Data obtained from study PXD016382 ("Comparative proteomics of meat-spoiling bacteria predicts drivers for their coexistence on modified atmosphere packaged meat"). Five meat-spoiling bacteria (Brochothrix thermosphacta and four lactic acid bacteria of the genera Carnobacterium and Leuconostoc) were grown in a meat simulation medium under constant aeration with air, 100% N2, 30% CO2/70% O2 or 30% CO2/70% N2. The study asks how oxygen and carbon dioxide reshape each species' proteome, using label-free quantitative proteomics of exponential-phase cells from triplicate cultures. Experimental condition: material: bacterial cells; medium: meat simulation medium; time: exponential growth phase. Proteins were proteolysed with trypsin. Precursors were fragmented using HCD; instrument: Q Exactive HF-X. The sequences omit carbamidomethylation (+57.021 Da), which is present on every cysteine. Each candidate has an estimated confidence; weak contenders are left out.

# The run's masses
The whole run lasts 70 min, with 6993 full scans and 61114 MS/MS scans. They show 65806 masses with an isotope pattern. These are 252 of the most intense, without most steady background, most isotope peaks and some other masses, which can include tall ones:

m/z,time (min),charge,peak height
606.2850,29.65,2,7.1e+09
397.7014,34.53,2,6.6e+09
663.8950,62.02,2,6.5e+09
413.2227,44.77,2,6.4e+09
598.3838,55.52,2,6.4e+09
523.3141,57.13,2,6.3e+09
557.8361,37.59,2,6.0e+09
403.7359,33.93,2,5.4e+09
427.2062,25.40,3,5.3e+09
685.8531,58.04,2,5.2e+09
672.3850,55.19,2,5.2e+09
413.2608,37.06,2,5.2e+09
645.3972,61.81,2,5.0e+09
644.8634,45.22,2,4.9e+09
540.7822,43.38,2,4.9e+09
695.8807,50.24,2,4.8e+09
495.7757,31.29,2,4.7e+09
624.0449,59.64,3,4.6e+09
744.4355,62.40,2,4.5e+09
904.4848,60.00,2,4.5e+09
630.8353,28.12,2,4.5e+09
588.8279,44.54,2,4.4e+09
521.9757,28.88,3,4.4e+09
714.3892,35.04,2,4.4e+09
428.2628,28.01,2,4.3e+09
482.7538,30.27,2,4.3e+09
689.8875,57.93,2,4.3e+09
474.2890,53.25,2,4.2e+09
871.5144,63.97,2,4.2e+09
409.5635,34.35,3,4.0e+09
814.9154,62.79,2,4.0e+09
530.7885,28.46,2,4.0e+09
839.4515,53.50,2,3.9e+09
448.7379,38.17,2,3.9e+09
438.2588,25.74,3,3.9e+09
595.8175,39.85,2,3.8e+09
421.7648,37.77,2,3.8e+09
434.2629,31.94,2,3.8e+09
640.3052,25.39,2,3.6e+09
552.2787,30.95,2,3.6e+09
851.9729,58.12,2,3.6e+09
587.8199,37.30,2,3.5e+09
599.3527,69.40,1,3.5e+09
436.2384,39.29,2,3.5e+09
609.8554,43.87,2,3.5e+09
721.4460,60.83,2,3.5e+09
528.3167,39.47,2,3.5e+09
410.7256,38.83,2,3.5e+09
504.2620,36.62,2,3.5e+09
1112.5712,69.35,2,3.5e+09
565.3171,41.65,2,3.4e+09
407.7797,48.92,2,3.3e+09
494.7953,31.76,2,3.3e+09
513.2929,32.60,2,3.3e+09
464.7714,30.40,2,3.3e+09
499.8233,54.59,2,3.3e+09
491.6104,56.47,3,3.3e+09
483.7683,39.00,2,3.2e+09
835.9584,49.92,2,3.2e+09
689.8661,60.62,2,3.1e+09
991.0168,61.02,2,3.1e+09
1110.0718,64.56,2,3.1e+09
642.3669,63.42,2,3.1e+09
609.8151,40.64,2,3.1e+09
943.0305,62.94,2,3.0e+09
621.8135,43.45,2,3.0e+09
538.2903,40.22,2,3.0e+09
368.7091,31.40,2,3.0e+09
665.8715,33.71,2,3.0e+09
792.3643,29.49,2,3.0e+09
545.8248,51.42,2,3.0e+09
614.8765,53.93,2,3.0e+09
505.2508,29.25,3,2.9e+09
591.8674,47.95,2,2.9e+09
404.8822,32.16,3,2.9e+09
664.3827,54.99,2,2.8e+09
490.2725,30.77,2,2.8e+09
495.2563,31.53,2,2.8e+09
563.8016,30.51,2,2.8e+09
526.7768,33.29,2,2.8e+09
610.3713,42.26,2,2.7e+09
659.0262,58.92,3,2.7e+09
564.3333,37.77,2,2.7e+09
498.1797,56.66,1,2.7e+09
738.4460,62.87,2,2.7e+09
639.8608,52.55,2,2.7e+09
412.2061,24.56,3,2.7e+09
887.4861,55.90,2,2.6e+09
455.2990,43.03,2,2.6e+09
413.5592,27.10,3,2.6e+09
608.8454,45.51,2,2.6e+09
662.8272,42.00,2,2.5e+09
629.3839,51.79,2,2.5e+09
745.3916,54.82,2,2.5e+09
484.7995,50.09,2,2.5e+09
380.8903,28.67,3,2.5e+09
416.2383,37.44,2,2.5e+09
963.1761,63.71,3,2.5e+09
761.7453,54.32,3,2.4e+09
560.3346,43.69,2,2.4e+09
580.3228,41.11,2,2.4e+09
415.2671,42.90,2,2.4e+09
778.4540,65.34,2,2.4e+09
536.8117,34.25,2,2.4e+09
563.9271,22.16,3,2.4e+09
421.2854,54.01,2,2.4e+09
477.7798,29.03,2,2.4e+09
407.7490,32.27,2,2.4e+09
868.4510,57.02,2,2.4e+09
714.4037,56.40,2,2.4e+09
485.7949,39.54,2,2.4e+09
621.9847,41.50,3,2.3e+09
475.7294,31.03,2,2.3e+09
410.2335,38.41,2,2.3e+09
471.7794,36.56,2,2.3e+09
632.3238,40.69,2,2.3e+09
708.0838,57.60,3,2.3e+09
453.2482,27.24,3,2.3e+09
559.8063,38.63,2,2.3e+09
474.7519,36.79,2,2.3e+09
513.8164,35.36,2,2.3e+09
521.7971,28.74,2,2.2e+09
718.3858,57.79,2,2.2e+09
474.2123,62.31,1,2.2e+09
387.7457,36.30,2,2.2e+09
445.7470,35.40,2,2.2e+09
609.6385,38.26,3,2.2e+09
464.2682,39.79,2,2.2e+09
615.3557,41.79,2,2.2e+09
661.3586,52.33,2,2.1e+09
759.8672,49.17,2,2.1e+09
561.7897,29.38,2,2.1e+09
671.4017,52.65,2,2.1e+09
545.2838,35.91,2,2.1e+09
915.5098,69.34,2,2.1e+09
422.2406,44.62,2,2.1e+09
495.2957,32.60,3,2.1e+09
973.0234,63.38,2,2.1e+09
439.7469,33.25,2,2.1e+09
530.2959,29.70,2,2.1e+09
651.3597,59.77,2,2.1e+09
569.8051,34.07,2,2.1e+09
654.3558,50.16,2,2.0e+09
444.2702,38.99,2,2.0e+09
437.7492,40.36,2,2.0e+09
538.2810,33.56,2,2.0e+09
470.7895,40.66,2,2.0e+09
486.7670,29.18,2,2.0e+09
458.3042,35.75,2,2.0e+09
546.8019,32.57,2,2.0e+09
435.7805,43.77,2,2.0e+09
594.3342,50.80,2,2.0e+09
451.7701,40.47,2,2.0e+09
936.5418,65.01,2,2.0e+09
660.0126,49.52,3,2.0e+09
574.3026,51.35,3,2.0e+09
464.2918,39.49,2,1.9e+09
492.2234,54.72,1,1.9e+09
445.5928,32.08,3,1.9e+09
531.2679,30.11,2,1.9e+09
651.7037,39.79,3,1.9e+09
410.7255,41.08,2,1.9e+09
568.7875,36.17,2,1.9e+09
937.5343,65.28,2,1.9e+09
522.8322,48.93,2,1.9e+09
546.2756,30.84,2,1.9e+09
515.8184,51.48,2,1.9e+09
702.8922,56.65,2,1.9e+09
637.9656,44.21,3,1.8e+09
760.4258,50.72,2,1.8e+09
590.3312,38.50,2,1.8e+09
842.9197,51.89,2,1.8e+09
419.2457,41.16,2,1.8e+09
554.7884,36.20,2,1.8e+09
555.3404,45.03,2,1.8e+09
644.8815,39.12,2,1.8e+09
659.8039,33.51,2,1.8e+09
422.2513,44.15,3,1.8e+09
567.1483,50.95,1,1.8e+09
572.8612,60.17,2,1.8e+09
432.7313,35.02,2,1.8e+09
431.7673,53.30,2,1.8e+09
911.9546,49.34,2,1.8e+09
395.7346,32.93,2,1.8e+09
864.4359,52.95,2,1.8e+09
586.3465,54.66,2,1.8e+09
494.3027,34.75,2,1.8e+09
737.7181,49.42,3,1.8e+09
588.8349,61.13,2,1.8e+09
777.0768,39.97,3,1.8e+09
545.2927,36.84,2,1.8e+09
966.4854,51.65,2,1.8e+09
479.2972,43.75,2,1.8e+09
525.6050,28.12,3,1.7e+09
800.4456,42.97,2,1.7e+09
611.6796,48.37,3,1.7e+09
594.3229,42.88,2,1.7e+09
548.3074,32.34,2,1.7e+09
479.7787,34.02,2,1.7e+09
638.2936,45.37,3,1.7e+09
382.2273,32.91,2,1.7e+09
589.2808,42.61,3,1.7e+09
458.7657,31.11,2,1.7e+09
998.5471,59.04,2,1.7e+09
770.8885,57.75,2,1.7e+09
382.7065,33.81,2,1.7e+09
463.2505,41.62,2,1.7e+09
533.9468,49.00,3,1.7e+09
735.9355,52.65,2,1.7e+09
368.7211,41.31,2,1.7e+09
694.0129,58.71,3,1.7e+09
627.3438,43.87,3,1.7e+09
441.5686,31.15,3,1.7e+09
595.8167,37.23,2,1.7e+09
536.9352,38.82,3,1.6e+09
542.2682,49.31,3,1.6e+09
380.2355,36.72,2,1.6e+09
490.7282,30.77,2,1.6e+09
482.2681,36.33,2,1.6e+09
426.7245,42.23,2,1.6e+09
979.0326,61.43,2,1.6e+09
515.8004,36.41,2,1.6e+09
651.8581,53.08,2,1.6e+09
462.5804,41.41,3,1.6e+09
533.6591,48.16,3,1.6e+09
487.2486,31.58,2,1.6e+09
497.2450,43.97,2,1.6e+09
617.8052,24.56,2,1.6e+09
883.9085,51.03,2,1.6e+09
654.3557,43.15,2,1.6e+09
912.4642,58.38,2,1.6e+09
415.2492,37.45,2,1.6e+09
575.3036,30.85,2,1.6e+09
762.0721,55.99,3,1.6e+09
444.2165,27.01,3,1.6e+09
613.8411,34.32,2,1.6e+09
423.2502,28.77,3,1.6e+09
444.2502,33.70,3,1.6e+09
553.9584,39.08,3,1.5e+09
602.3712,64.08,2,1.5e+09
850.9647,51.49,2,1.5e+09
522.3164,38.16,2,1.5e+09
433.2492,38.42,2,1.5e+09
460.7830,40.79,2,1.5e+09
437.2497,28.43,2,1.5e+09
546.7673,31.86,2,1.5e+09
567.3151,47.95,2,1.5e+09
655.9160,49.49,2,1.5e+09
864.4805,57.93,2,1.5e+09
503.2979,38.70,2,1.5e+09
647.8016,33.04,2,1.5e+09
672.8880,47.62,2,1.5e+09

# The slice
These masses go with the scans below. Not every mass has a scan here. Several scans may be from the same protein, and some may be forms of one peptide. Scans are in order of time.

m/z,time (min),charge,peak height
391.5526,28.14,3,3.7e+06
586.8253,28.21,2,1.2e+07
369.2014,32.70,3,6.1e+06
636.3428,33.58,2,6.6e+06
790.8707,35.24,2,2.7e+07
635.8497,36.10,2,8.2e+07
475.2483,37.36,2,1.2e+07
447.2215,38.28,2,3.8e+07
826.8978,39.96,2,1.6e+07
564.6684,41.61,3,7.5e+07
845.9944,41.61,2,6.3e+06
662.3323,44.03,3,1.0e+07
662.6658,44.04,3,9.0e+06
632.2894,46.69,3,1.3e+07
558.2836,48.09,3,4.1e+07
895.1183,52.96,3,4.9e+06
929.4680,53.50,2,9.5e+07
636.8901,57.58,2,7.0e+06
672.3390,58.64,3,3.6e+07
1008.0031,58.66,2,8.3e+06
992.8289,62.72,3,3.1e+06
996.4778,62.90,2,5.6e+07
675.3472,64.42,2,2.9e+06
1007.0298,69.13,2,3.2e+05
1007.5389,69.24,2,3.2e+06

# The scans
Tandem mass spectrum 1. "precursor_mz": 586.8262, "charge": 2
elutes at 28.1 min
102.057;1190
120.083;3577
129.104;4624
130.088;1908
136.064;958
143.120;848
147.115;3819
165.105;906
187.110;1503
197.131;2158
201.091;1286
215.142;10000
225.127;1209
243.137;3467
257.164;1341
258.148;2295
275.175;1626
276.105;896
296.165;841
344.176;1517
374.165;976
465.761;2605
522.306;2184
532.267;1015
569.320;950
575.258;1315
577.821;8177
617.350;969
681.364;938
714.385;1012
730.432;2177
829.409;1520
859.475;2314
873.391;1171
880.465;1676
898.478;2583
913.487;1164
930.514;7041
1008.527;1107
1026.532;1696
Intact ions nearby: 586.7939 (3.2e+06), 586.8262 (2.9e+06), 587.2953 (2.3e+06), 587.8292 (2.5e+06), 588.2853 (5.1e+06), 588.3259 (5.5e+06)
Plausible peptides:
#1 ELAEIRGEQK 99%
Identified fragments:
  215.142 a2
  577.821 parent-18^2
  930.514 y8
  129.104 y1-18
  147.115 y1
  243.137 b2
  465.761 y8^2
  898.478 b8
  859.475 y7
  258.148 y2-17
  522.306 y9^2
  730.432 y6
  130.088 y1-17
  1026.532 b9
  880.465 b8-18
  275.175 y2
  257.164 y2-18
  201.091 int(AE)
  225.127 b2-18
  102.057 a1
  913.487 y8-17
  1008.527 b9-18
  617.350 y5
  296.165 b3-18

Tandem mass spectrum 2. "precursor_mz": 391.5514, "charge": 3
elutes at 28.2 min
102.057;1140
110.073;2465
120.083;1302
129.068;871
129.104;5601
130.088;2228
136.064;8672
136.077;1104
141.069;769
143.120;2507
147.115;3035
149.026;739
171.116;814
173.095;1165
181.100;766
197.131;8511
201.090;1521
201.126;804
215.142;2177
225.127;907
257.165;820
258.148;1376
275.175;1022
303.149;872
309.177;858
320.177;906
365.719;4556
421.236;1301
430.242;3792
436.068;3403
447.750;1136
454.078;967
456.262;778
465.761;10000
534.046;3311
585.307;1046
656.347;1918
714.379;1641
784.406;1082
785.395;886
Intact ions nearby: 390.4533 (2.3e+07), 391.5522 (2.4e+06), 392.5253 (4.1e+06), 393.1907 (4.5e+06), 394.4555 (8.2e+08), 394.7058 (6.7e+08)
Same neutral mass as scan 1, at another charge and at about the same time. Shared peaks include that scan's y1, y2 and y8^2.
Plausible peptides:
#1 ELAEIRGEQK 99%
Identified fragments:
  465.761 y8^2
  129.104 y1-18
  365.719 y6^2
  430.242 y7^2
  147.115 y1
  130.088 y1-17
  215.142 a2
  258.148 y2-17
  421.236 y7-18^2
  102.057 a1
  275.175 y2
  225.127 b2-18
  309.177 y5^2
  257.165 y2-18
  456.262 int(EIRG)

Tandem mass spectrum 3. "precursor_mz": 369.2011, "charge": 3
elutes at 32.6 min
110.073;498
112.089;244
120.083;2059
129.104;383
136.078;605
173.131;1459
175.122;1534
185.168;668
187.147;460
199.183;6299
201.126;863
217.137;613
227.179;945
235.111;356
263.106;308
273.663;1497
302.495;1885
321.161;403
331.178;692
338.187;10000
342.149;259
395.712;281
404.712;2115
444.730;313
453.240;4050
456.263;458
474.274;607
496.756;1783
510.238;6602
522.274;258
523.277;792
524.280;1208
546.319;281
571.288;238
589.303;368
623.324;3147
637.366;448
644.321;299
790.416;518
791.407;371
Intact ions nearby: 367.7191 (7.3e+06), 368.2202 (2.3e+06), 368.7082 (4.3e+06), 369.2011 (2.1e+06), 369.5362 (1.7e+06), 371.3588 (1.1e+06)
Plausible peptides:
#1 ISPFDSAGRR 99%
Identified fragments:
  453.240 y8^2
  404.712 y7^2
  120.083 immonium F
  302.495 y8^3
  496.756 y9^2
  175.122 y1
  273.663 y5^2
  173.131 a2
  201.126 b2
  331.178 y6^2
  444.730 y8-17^2
  644.321 y6-17
  546.319 y5
  112.089 immonium R-17

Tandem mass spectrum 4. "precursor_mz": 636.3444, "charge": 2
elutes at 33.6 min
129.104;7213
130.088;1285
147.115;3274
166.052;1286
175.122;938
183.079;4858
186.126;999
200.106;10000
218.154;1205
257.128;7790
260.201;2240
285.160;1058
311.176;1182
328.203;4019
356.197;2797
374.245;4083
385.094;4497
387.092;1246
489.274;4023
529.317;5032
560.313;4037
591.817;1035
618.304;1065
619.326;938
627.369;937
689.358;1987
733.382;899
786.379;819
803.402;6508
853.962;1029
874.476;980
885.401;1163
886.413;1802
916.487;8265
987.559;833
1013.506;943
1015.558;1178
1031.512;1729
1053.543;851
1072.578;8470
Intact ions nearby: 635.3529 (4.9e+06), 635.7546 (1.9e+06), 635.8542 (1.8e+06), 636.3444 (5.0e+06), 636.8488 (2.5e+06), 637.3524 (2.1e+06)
Plausible peptides:
#1 AQGVINEAN(deam)NLK 90%
#2 AQGVINEANN(deam)LK 10%
The doubt is over which residue is modified.
Identified fragments (best match):
  200.106 b2
  1072.578 y10
  916.487 y8
  257.128 b3
  129.104 y1-18
  803.402 y7
  183.079 b2-17
  374.245 y3
  560.313 y5
  489.274 y4
  328.203 a4
  147.115 y1
  356.197 b4
  260.201 y2
  689.358 y6
  130.088 y1-17
  1015.558 y9
  285.160 int(QGV)
  591.817 y11-18^2
  786.379 y7-17

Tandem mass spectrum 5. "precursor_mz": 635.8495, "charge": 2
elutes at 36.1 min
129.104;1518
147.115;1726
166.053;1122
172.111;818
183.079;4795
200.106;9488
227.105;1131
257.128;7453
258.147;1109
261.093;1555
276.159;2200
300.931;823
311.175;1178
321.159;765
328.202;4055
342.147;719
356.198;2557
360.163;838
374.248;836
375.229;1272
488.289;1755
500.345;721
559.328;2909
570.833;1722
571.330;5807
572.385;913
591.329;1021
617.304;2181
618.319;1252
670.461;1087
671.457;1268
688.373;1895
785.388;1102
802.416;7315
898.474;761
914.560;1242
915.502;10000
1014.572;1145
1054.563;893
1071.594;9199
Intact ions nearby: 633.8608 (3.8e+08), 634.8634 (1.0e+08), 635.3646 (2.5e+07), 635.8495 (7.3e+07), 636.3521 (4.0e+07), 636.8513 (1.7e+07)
Compared with scan 4, the neutral mass is about 0.99 Da lighter. Recurring here: scan 4's b2, b3, b4, y1 and y3. Moved by the same mass: that scan's y4 to 488.289, y5 to 559.328, y6 to 688.373, y7 to 802.416, y8 to 915.502.
Plausible peptides:
#1 AQGVINEANNLK 99%
Identified fragments:
  915.502 y8
  200.106 b2
  1071.594 y10
  257.128 b3
  802.416 y7
  183.079 b2-17
  328.202 a4
  559.328 y5
  356.198 b4
  688.373 y6
  488.289 y4
  147.115 y1
  129.104 y1-18
  1014.572 y9
  785.388 y7-17
  591.329 y11-18^2
  1054.563 y10-17
  374.248 y3
  172.111 a2
  898.474 y8-17

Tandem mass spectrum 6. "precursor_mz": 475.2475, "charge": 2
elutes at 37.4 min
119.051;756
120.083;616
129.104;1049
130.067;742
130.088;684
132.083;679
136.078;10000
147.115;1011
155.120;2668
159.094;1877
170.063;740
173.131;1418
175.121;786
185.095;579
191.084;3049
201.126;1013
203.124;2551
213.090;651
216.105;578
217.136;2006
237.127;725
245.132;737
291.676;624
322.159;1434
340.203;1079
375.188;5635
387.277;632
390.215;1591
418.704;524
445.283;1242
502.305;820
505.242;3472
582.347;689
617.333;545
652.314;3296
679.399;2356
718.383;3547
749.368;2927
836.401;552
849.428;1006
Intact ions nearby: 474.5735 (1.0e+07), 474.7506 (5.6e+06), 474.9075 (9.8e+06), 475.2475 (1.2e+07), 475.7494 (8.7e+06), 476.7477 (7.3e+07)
Against scan 3, the neutral mass is about 156.10 Da lighter. Shared peaks include that scan's b2 and y1. Moved by the same mass, divided by the ion's charge: that scan's y5 to 390.215 (y4 here), y8^2 to 375.188 (y7^2 here), y9^2 to 418.704 (y8^2 here).
Plausible peptides:
#1 ISPFDSAGR 99%
Identified fragments:
  375.188 y7^2
  505.242 y5
  652.314 y6
  749.368 y7
  390.215 y4
  173.131 a2
  201.126 b2
  175.121 y1
  120.083 immonium F
  836.401 y8
  418.704 y8^2
Probably co-isolated: VMTDDVIR (2+), giving y3 387.277, y4 502.305, y5 617.333, y6 718.383, y7 849.428

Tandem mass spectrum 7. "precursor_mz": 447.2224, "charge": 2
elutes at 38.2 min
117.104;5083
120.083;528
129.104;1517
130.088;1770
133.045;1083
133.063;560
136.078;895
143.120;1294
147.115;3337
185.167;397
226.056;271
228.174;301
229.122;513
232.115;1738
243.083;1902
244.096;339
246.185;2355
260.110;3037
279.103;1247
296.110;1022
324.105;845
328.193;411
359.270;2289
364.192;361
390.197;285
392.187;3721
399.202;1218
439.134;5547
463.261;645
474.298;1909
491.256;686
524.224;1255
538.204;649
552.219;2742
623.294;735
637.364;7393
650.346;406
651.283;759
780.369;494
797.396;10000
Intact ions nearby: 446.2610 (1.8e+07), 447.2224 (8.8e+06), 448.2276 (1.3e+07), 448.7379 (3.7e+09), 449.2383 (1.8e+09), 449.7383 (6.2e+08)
Plausible peptides:
#1 DQAMGMLK 80%
Identified fragments:
  147.115 y1
  130.088 y1-17
  650.346 y6
  244.096 b2

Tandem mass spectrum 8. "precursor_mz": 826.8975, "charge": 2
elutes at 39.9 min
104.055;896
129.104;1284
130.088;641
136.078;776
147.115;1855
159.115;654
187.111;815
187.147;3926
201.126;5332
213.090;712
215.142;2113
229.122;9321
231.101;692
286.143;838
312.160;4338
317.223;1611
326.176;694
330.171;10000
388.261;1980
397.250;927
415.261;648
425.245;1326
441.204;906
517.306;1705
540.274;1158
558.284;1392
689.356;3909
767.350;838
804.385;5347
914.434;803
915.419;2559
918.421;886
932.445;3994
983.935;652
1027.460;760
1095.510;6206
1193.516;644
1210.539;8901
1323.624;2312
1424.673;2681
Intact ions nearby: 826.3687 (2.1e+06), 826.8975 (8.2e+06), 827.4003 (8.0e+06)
Plausible peptides:
#1 VETLDYQDGDEAGIK 99%
Identified fragments:
  330.171 b3
  229.122 b2
  1210.539 y11
  1095.510 y10
  804.385 y8
  201.126 a2
  312.160 b3-18
  932.445 y9
  187.147 int(TL-28)
  689.356 y7
  1424.673 y13
  915.419 y9-17
  1323.624 y12
  215.142 int(TL)
  388.261 y4
  147.115 y1
  517.306 y5
  317.223 y3
  558.284 b5
  425.245 b4-18
  129.104 y1-18
  540.274 b5-18
  914.434 y9-18
  136.078 immonium Y
  213.090 int(ET-18)
  231.101 int(ET)
  1193.516 y11-17
  130.088 y1-17

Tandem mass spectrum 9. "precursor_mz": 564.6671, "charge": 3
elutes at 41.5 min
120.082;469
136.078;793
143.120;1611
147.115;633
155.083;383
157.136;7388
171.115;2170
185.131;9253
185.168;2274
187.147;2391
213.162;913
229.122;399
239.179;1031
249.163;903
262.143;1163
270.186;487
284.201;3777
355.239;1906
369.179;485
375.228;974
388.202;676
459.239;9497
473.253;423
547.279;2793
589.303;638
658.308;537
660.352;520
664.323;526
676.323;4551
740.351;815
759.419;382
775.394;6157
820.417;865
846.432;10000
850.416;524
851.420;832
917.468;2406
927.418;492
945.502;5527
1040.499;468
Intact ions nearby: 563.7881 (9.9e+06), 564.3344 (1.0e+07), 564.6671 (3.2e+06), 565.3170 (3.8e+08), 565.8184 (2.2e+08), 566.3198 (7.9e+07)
Plausible peptides:
#1 ITHIPTGIVVASQAQR at M+1 60%
Identified fragments:
  187.147 a2
  589.303 y5
  660.352 y6
  759.419 y7

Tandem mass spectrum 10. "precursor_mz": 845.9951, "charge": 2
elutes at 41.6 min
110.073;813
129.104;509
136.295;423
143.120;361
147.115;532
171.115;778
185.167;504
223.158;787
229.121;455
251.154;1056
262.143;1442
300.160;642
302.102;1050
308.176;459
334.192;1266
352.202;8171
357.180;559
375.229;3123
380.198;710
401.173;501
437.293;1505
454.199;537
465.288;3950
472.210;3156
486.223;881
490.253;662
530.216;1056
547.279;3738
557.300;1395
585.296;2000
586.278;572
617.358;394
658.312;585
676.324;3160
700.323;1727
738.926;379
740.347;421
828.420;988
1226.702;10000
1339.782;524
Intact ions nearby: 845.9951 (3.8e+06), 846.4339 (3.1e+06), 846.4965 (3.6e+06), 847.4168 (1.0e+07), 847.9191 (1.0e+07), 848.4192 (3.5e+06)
Plausible peptides:
#1 ITHIPTGIVVASQAQR 60%
Identified fragments:
  1226.702 y12
  352.202 b3
  465.288 b4
  437.293 a4
  334.192 b3-18
  251.154 int(HI)
  110.073 immonium H
  223.158 int(HI-28)
  171.115 int(GI)
  1339.782 y13
  738.926 y14^2
  143.120 int(GI-28)

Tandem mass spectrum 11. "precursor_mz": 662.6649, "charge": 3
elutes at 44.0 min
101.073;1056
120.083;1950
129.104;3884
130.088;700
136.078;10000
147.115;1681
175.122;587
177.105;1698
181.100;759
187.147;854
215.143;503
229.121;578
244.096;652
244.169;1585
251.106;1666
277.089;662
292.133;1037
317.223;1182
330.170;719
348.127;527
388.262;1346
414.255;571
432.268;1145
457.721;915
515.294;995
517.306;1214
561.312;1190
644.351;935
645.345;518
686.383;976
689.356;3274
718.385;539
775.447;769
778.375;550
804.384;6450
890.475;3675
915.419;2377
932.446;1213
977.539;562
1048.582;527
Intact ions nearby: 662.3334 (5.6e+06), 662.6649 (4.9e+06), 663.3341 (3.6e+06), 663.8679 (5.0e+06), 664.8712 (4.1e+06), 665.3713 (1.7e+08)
Plausible peptides:
#1 GFKVETLDYQDGDEAGIK at M+1 99%
Identified fragments:
  136.078 immonium Y
  804.384 y8
  129.104 y1-18
  890.475 b8
  689.356 y7
  915.419 y9-17
  120.083 immonium F
  177.105 a2
  147.115 y1
  388.262 y4
  517.306 y5
  932.446 y9
  561.312 b5
  317.223 y3
  432.268 b4
  101.073 immonium Q
  292.133 int(YQ)
  644.351 b6-18
  457.721 y9-18^2
  187.147 int(TL-28)
  775.447 b7
  330.170 int(VET)
  130.088 y1-17
  244.096 int(QD)
  229.121 int(VE)
  414.255 b4-18
  215.143 int(TL)

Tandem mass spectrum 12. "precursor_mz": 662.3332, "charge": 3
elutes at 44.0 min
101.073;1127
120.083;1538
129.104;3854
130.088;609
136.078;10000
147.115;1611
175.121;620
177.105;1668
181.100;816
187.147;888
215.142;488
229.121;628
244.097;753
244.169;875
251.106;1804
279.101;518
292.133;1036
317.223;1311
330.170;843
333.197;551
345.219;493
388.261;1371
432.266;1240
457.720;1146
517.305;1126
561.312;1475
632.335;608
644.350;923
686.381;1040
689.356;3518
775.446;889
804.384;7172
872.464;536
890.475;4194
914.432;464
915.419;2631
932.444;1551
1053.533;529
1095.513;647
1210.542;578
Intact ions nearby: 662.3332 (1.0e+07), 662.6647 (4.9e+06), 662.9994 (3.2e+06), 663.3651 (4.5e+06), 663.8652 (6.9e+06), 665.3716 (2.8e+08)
Against scan 8, this peptide measures about 332.20 Da heavier. Shared peaks include scan 8's y3, y4, y5, y7, y8, y9, y10 and y11. Moved by the same mass: that scan's b2 to 561.312 (b5 here), b5 to 890.475 (b8 here).
Plausible peptides:
#1 GFKVETLDYQDGDEAGIK 99%
Identified fragments:
  136.078 immonium Y
  804.384 y8
  890.475 b8
  129.104 y1-18
  689.356 y7
  915.419 y9-17
  251.106 int(DY-28)
  177.105 a2
  147.115 y1
  932.444 y9
  120.083 immonium F
  561.312 b5
  388.261 y4
  317.223 y3
  432.266 b4
  457.720 y9-18^2
  101.073 immonium Q
  517.305 y5
  292.133 int(YQ)
  644.350 b6-18
  775.446 b7
  187.147 int(TL-28)
  330.170 int(VET)
  244.097 int(QD)
  1095.513 y10
  229.121 int(VE)
  130.088 y1-17
  632.335 y6
  1210.542 y11
  333.197 b3
  872.464 b8-18
  1053.533 b9
  279.101 int(DY)
  215.142 int(TL)
  914.432 y9-18

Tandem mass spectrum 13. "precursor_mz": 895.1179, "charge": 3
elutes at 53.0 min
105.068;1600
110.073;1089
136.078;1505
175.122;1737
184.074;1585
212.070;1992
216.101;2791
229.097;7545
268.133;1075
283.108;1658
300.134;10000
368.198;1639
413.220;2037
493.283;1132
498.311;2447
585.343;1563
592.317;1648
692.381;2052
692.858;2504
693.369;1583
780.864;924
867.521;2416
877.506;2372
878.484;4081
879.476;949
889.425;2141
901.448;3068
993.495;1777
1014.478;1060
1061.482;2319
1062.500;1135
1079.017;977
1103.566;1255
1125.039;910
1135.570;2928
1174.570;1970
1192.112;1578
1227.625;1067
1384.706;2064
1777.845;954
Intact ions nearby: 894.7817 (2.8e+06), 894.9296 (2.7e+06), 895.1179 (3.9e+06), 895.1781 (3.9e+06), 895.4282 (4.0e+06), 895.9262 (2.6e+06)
Plausible peptides:
#1 NNAIIELHPGAGGTESQDWGSM(ox)LLR at M+1 90%
Identified fragments:
  300.134 b3
  229.097 b2
  1135.570 y21^2
  216.101 int(SQ)
  889.425 y17^2
  692.381 y6
  413.220 b4
  212.070 b2-17
  993.495 y8
  175.122 y1
  283.108 b3-17
  1192.112 y22^2
  1103.566 y21-64^2
  493.283 int(IELH)
  110.073 immonium H
  1227.625 y23^2
  1079.017 y20^2
  1777.845 y17

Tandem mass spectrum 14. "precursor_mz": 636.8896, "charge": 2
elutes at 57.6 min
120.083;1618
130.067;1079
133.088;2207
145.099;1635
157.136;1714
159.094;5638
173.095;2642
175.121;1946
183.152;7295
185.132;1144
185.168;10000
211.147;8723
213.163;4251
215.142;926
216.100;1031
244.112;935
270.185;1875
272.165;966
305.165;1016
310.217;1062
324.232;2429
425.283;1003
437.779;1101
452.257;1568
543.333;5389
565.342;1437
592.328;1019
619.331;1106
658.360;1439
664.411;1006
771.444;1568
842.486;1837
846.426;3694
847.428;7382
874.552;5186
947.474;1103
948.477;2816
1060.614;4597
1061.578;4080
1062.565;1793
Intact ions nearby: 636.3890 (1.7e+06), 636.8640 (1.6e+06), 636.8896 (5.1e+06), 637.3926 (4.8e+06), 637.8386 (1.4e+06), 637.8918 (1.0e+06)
Plausible peptides:
#1 LVGEPLVLTFGK 99%
Identified fragments:
  185.168 a2
  874.552 y8
  1060.614 y10
  213.163 b2
  270.185 b3
  120.083 immonium F
  452.257 y4
  565.342 y5
  437.779 y8^2
  310.217 int(PLV)
  664.411 y6

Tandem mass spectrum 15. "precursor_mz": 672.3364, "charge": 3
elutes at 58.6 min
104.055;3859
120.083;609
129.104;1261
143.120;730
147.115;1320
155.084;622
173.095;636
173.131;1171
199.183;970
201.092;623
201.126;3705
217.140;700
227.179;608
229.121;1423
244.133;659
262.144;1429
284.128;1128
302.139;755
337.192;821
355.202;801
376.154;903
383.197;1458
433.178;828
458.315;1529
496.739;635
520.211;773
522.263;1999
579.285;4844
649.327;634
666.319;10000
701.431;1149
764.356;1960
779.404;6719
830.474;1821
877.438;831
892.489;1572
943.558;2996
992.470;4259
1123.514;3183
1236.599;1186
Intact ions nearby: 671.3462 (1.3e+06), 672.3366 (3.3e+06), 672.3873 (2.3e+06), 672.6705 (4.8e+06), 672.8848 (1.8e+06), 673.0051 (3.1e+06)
Plausible peptides:
#1 DLDKYELDMLLSGPYDK 99%
Identified fragments:
  666.319 y6
  779.404 y7
  579.285 y5
  992.470 b8
  104.055 immonium M
  201.126 a2
  1123.514 b9
  522.263 y4
  764.356 b6
  892.489 y8
  262.144 y2
  229.121 b2
  147.115 y1
  129.104 y1-18
  1236.599 b10
  199.183 int(LL-28)
  376.154 int(PYD)
  877.438 b7
  433.178 int(GPYD)
  355.202 int(LSGP)
  244.133 y2-18
  496.739 b8^2
  155.084 int(GP)
  227.179 int(LL)

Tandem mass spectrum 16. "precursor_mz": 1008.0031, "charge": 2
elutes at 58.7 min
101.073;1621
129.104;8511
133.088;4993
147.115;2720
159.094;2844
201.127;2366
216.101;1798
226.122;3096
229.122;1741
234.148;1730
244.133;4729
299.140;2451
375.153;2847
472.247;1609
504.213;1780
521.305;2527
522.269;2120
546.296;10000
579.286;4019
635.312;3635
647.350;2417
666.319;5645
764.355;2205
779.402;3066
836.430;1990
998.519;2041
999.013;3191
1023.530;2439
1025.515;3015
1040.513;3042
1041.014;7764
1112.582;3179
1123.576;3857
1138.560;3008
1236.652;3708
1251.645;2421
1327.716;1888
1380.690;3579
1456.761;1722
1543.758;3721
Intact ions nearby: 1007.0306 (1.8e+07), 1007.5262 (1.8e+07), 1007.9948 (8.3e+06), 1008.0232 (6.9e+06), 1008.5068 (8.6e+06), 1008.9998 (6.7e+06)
Same neutral mass as scan 15, at another charge and at about the same time. Recurring here: that scan's b2, b6, y1, y5, y6 and y7.
Plausible peptides:
#1 DLDKYELDMLLSGPYDK 99%
Identified fragments:
  129.104 y1-18
  666.319 y6
  244.133 y2-18
  579.286 y5
  1543.758 y13
  635.312 b5
  1380.690 y12
  779.402 y7
  1138.560 y10
  147.115 y1
  1023.530 y9
  1251.645 y11
  201.127 a2
  764.355 b6
  836.430 y14^2
  229.122 b2
  472.247 b4

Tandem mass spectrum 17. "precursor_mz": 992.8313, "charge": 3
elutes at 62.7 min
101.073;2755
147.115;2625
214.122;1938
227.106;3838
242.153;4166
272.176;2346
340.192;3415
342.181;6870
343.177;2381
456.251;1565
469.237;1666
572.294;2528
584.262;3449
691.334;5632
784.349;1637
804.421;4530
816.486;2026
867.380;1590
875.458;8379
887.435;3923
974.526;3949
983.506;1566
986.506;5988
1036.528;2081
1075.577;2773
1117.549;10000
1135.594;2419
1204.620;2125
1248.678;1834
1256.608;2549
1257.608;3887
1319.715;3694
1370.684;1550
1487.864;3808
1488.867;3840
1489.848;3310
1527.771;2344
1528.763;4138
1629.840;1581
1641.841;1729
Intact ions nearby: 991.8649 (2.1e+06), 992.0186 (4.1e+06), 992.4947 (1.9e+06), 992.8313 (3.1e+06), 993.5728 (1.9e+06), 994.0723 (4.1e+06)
Plausible peptides:
#1 HTSFVSIDVMPEIEDAETVAINSDDLK at M+1 90%
Identified fragments:
  1117.549 b10
  875.458 y8
  986.506 b9
  691.334 y6
  804.421 y7
  974.526 y9
  887.435 b8
  227.106 int(PE)
  584.262 int(PEIED)
  340.192 int(PEI)
  1075.577 y10
  147.115 y1
  572.294 b5
  1204.620 y11
  469.237 int(PEIE)

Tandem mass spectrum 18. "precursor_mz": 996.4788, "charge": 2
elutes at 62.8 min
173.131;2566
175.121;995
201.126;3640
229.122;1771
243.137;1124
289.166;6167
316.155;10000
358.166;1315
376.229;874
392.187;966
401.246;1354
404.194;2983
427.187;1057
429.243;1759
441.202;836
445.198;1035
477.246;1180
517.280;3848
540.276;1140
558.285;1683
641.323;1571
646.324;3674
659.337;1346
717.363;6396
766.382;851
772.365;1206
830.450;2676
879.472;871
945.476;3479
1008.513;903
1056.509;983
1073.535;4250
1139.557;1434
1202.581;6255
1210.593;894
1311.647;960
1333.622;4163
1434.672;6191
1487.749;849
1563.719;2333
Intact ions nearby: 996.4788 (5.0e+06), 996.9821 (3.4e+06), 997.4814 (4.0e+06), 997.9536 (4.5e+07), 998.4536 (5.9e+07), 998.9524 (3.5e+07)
Plausible peptides:
#1 SLDLETMEQDIAELDNR 99%
Identified fragments:
  316.155 b3
  717.363 y6
  1202.581 y10
  1434.672 y12
  289.166 y2
  1073.535 y9
  1333.622 y11
  517.280 y4
  646.324 y5
  201.126 b2
  945.476 y8
  404.194 y3
  830.450 y7
  173.131 a2
  1563.719 y13
  229.122 int(LD)
  429.243 b4
  558.285 b5
  641.323 b6-18
  401.246 a4
  659.337 b6
  358.166 int(DLE)
  772.365 b7-18
  540.276 b5-18
  243.137 int(LE)
  175.121 y1
  1056.509 y9-17

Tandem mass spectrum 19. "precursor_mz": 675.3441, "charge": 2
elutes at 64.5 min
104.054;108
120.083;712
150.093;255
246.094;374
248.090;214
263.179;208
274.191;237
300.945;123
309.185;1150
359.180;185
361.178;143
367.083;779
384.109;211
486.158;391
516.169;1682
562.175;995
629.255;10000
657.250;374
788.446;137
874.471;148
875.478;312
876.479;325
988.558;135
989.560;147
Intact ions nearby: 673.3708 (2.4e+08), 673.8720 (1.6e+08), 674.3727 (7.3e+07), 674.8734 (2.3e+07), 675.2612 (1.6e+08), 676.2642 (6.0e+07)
Plausible peptides:
#1 EDLEMLLEMVK 60%
Identified fragments:
  104.054 immonium M

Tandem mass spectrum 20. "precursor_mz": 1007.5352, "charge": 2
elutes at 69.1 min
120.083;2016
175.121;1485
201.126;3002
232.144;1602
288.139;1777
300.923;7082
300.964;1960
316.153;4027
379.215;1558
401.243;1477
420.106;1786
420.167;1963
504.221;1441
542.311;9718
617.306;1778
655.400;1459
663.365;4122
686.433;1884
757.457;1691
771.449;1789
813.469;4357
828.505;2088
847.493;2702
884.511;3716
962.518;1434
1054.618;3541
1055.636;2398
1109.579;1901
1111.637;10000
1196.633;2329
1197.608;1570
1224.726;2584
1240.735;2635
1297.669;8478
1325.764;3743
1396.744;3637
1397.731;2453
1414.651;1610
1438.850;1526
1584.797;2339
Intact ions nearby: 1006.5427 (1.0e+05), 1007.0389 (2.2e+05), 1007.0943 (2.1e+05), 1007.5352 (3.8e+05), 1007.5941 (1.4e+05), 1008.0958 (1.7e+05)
Plausible peptides:
#1 LSDIGMVTSFDAIGNLFGR at M+1 90%
Identified fragments:
  1297.669 y12
  663.365 y6
  316.153 b3
  1396.744 y13
  201.126 b2
  847.493 y8
  1584.797 y15
  1196.633 y11
  120.083 immonium F
  1109.579 y10
  617.306 b6
  288.139 int(GMV)
  232.144 y2
  379.215 y3
  175.121 y1
  962.518 y9

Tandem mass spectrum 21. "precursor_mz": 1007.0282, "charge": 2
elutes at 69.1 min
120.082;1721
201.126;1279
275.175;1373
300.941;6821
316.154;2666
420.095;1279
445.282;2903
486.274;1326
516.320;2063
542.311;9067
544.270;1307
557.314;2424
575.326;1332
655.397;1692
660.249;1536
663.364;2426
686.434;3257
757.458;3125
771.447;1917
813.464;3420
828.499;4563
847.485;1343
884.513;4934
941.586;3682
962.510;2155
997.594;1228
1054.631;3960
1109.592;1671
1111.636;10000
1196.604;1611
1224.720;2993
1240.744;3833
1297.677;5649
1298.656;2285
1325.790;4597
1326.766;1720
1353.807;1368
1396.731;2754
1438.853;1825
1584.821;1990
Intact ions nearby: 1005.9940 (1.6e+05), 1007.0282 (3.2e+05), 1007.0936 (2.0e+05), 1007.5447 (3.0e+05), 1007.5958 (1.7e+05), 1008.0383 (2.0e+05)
Plausible peptides:
#1 LSDIGMVTSFDAIGNLFGR 99%
Identified fragments:
  1297.677 y12
  1396.731 y13
  316.154 b3
  663.364 y6
  962.510 y9
  1584.821 y15
  120.082 immonium F
  1109.592 y10
  1196.604 y11
  847.485 y8
  201.126 b2

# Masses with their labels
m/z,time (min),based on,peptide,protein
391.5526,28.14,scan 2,ELAEIRGEQK,prfB
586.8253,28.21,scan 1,ELAEIRGEQK,prfB
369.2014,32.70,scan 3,ISPFDSAGRR,prfB
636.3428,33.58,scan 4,AQGVINEAN(deam)NLK (site uncertain),prfB
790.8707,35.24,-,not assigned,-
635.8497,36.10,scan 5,AQGVINEANNLK,prfB
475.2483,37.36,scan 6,ISPFDSAGR,prfB
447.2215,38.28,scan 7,DQAMGMLK (uncertain),"prfB, if the peptide is right"
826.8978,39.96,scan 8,VETLDYQDGDEAGIK,prfB
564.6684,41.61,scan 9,ITHIPTGIVVASQAQR at M+1 (uncertain),"prfB, if the peptide is right"
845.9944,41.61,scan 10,ITHIPTGIVVASQAQR (uncertain),"prfB, if the peptide is right"
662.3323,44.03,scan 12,GFKVETLDYQDGDEAGIK,prfB
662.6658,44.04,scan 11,GFKVETLDYQDGDEAGIK at M+1,prfB
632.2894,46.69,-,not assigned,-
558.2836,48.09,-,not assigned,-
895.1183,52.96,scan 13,NNAIIELHPGAGGTESQDWGSM(ox)LLR at M+1,prfB
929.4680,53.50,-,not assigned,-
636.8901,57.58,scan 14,LVGEPLVLTFGK,allC
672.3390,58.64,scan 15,DLDKYELDMLLSGPYDK,prfB
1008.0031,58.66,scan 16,DLDKYELDMLLSGPYDK,prfB
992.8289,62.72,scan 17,HTSFVSIDVMPEIEDAETVAINSDDLK at M+1,prfB
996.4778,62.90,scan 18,SLDLETMEQDIAELDNR,a variant or close relative of prfB
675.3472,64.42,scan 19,EDLEMLLEMVK (uncertain),"prfB, if the peptide is right"
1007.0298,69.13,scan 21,LSDIGMVTSFDAIGNLFGR,allC
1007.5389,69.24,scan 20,LSDIGMVTSFDAIGNLFGR at M+1,allC

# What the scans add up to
- Scans 1, 2, 3, 4, 5, 6, 8, 11, 12, 13, 15, 16, 17 and 18: 10 peptides of Peptide chain release factor 2 (prfB, A0A7Z8G717) or of its close relatives. Scans 7, 9, 10 and 19 may belong here too.
- Scans 14, 20 and 21: 2 peptides of Allantoate deiminase (allC, A0AAW8R7Z6). These scans cover residues 45-63 and 253-264 of its 409 residues.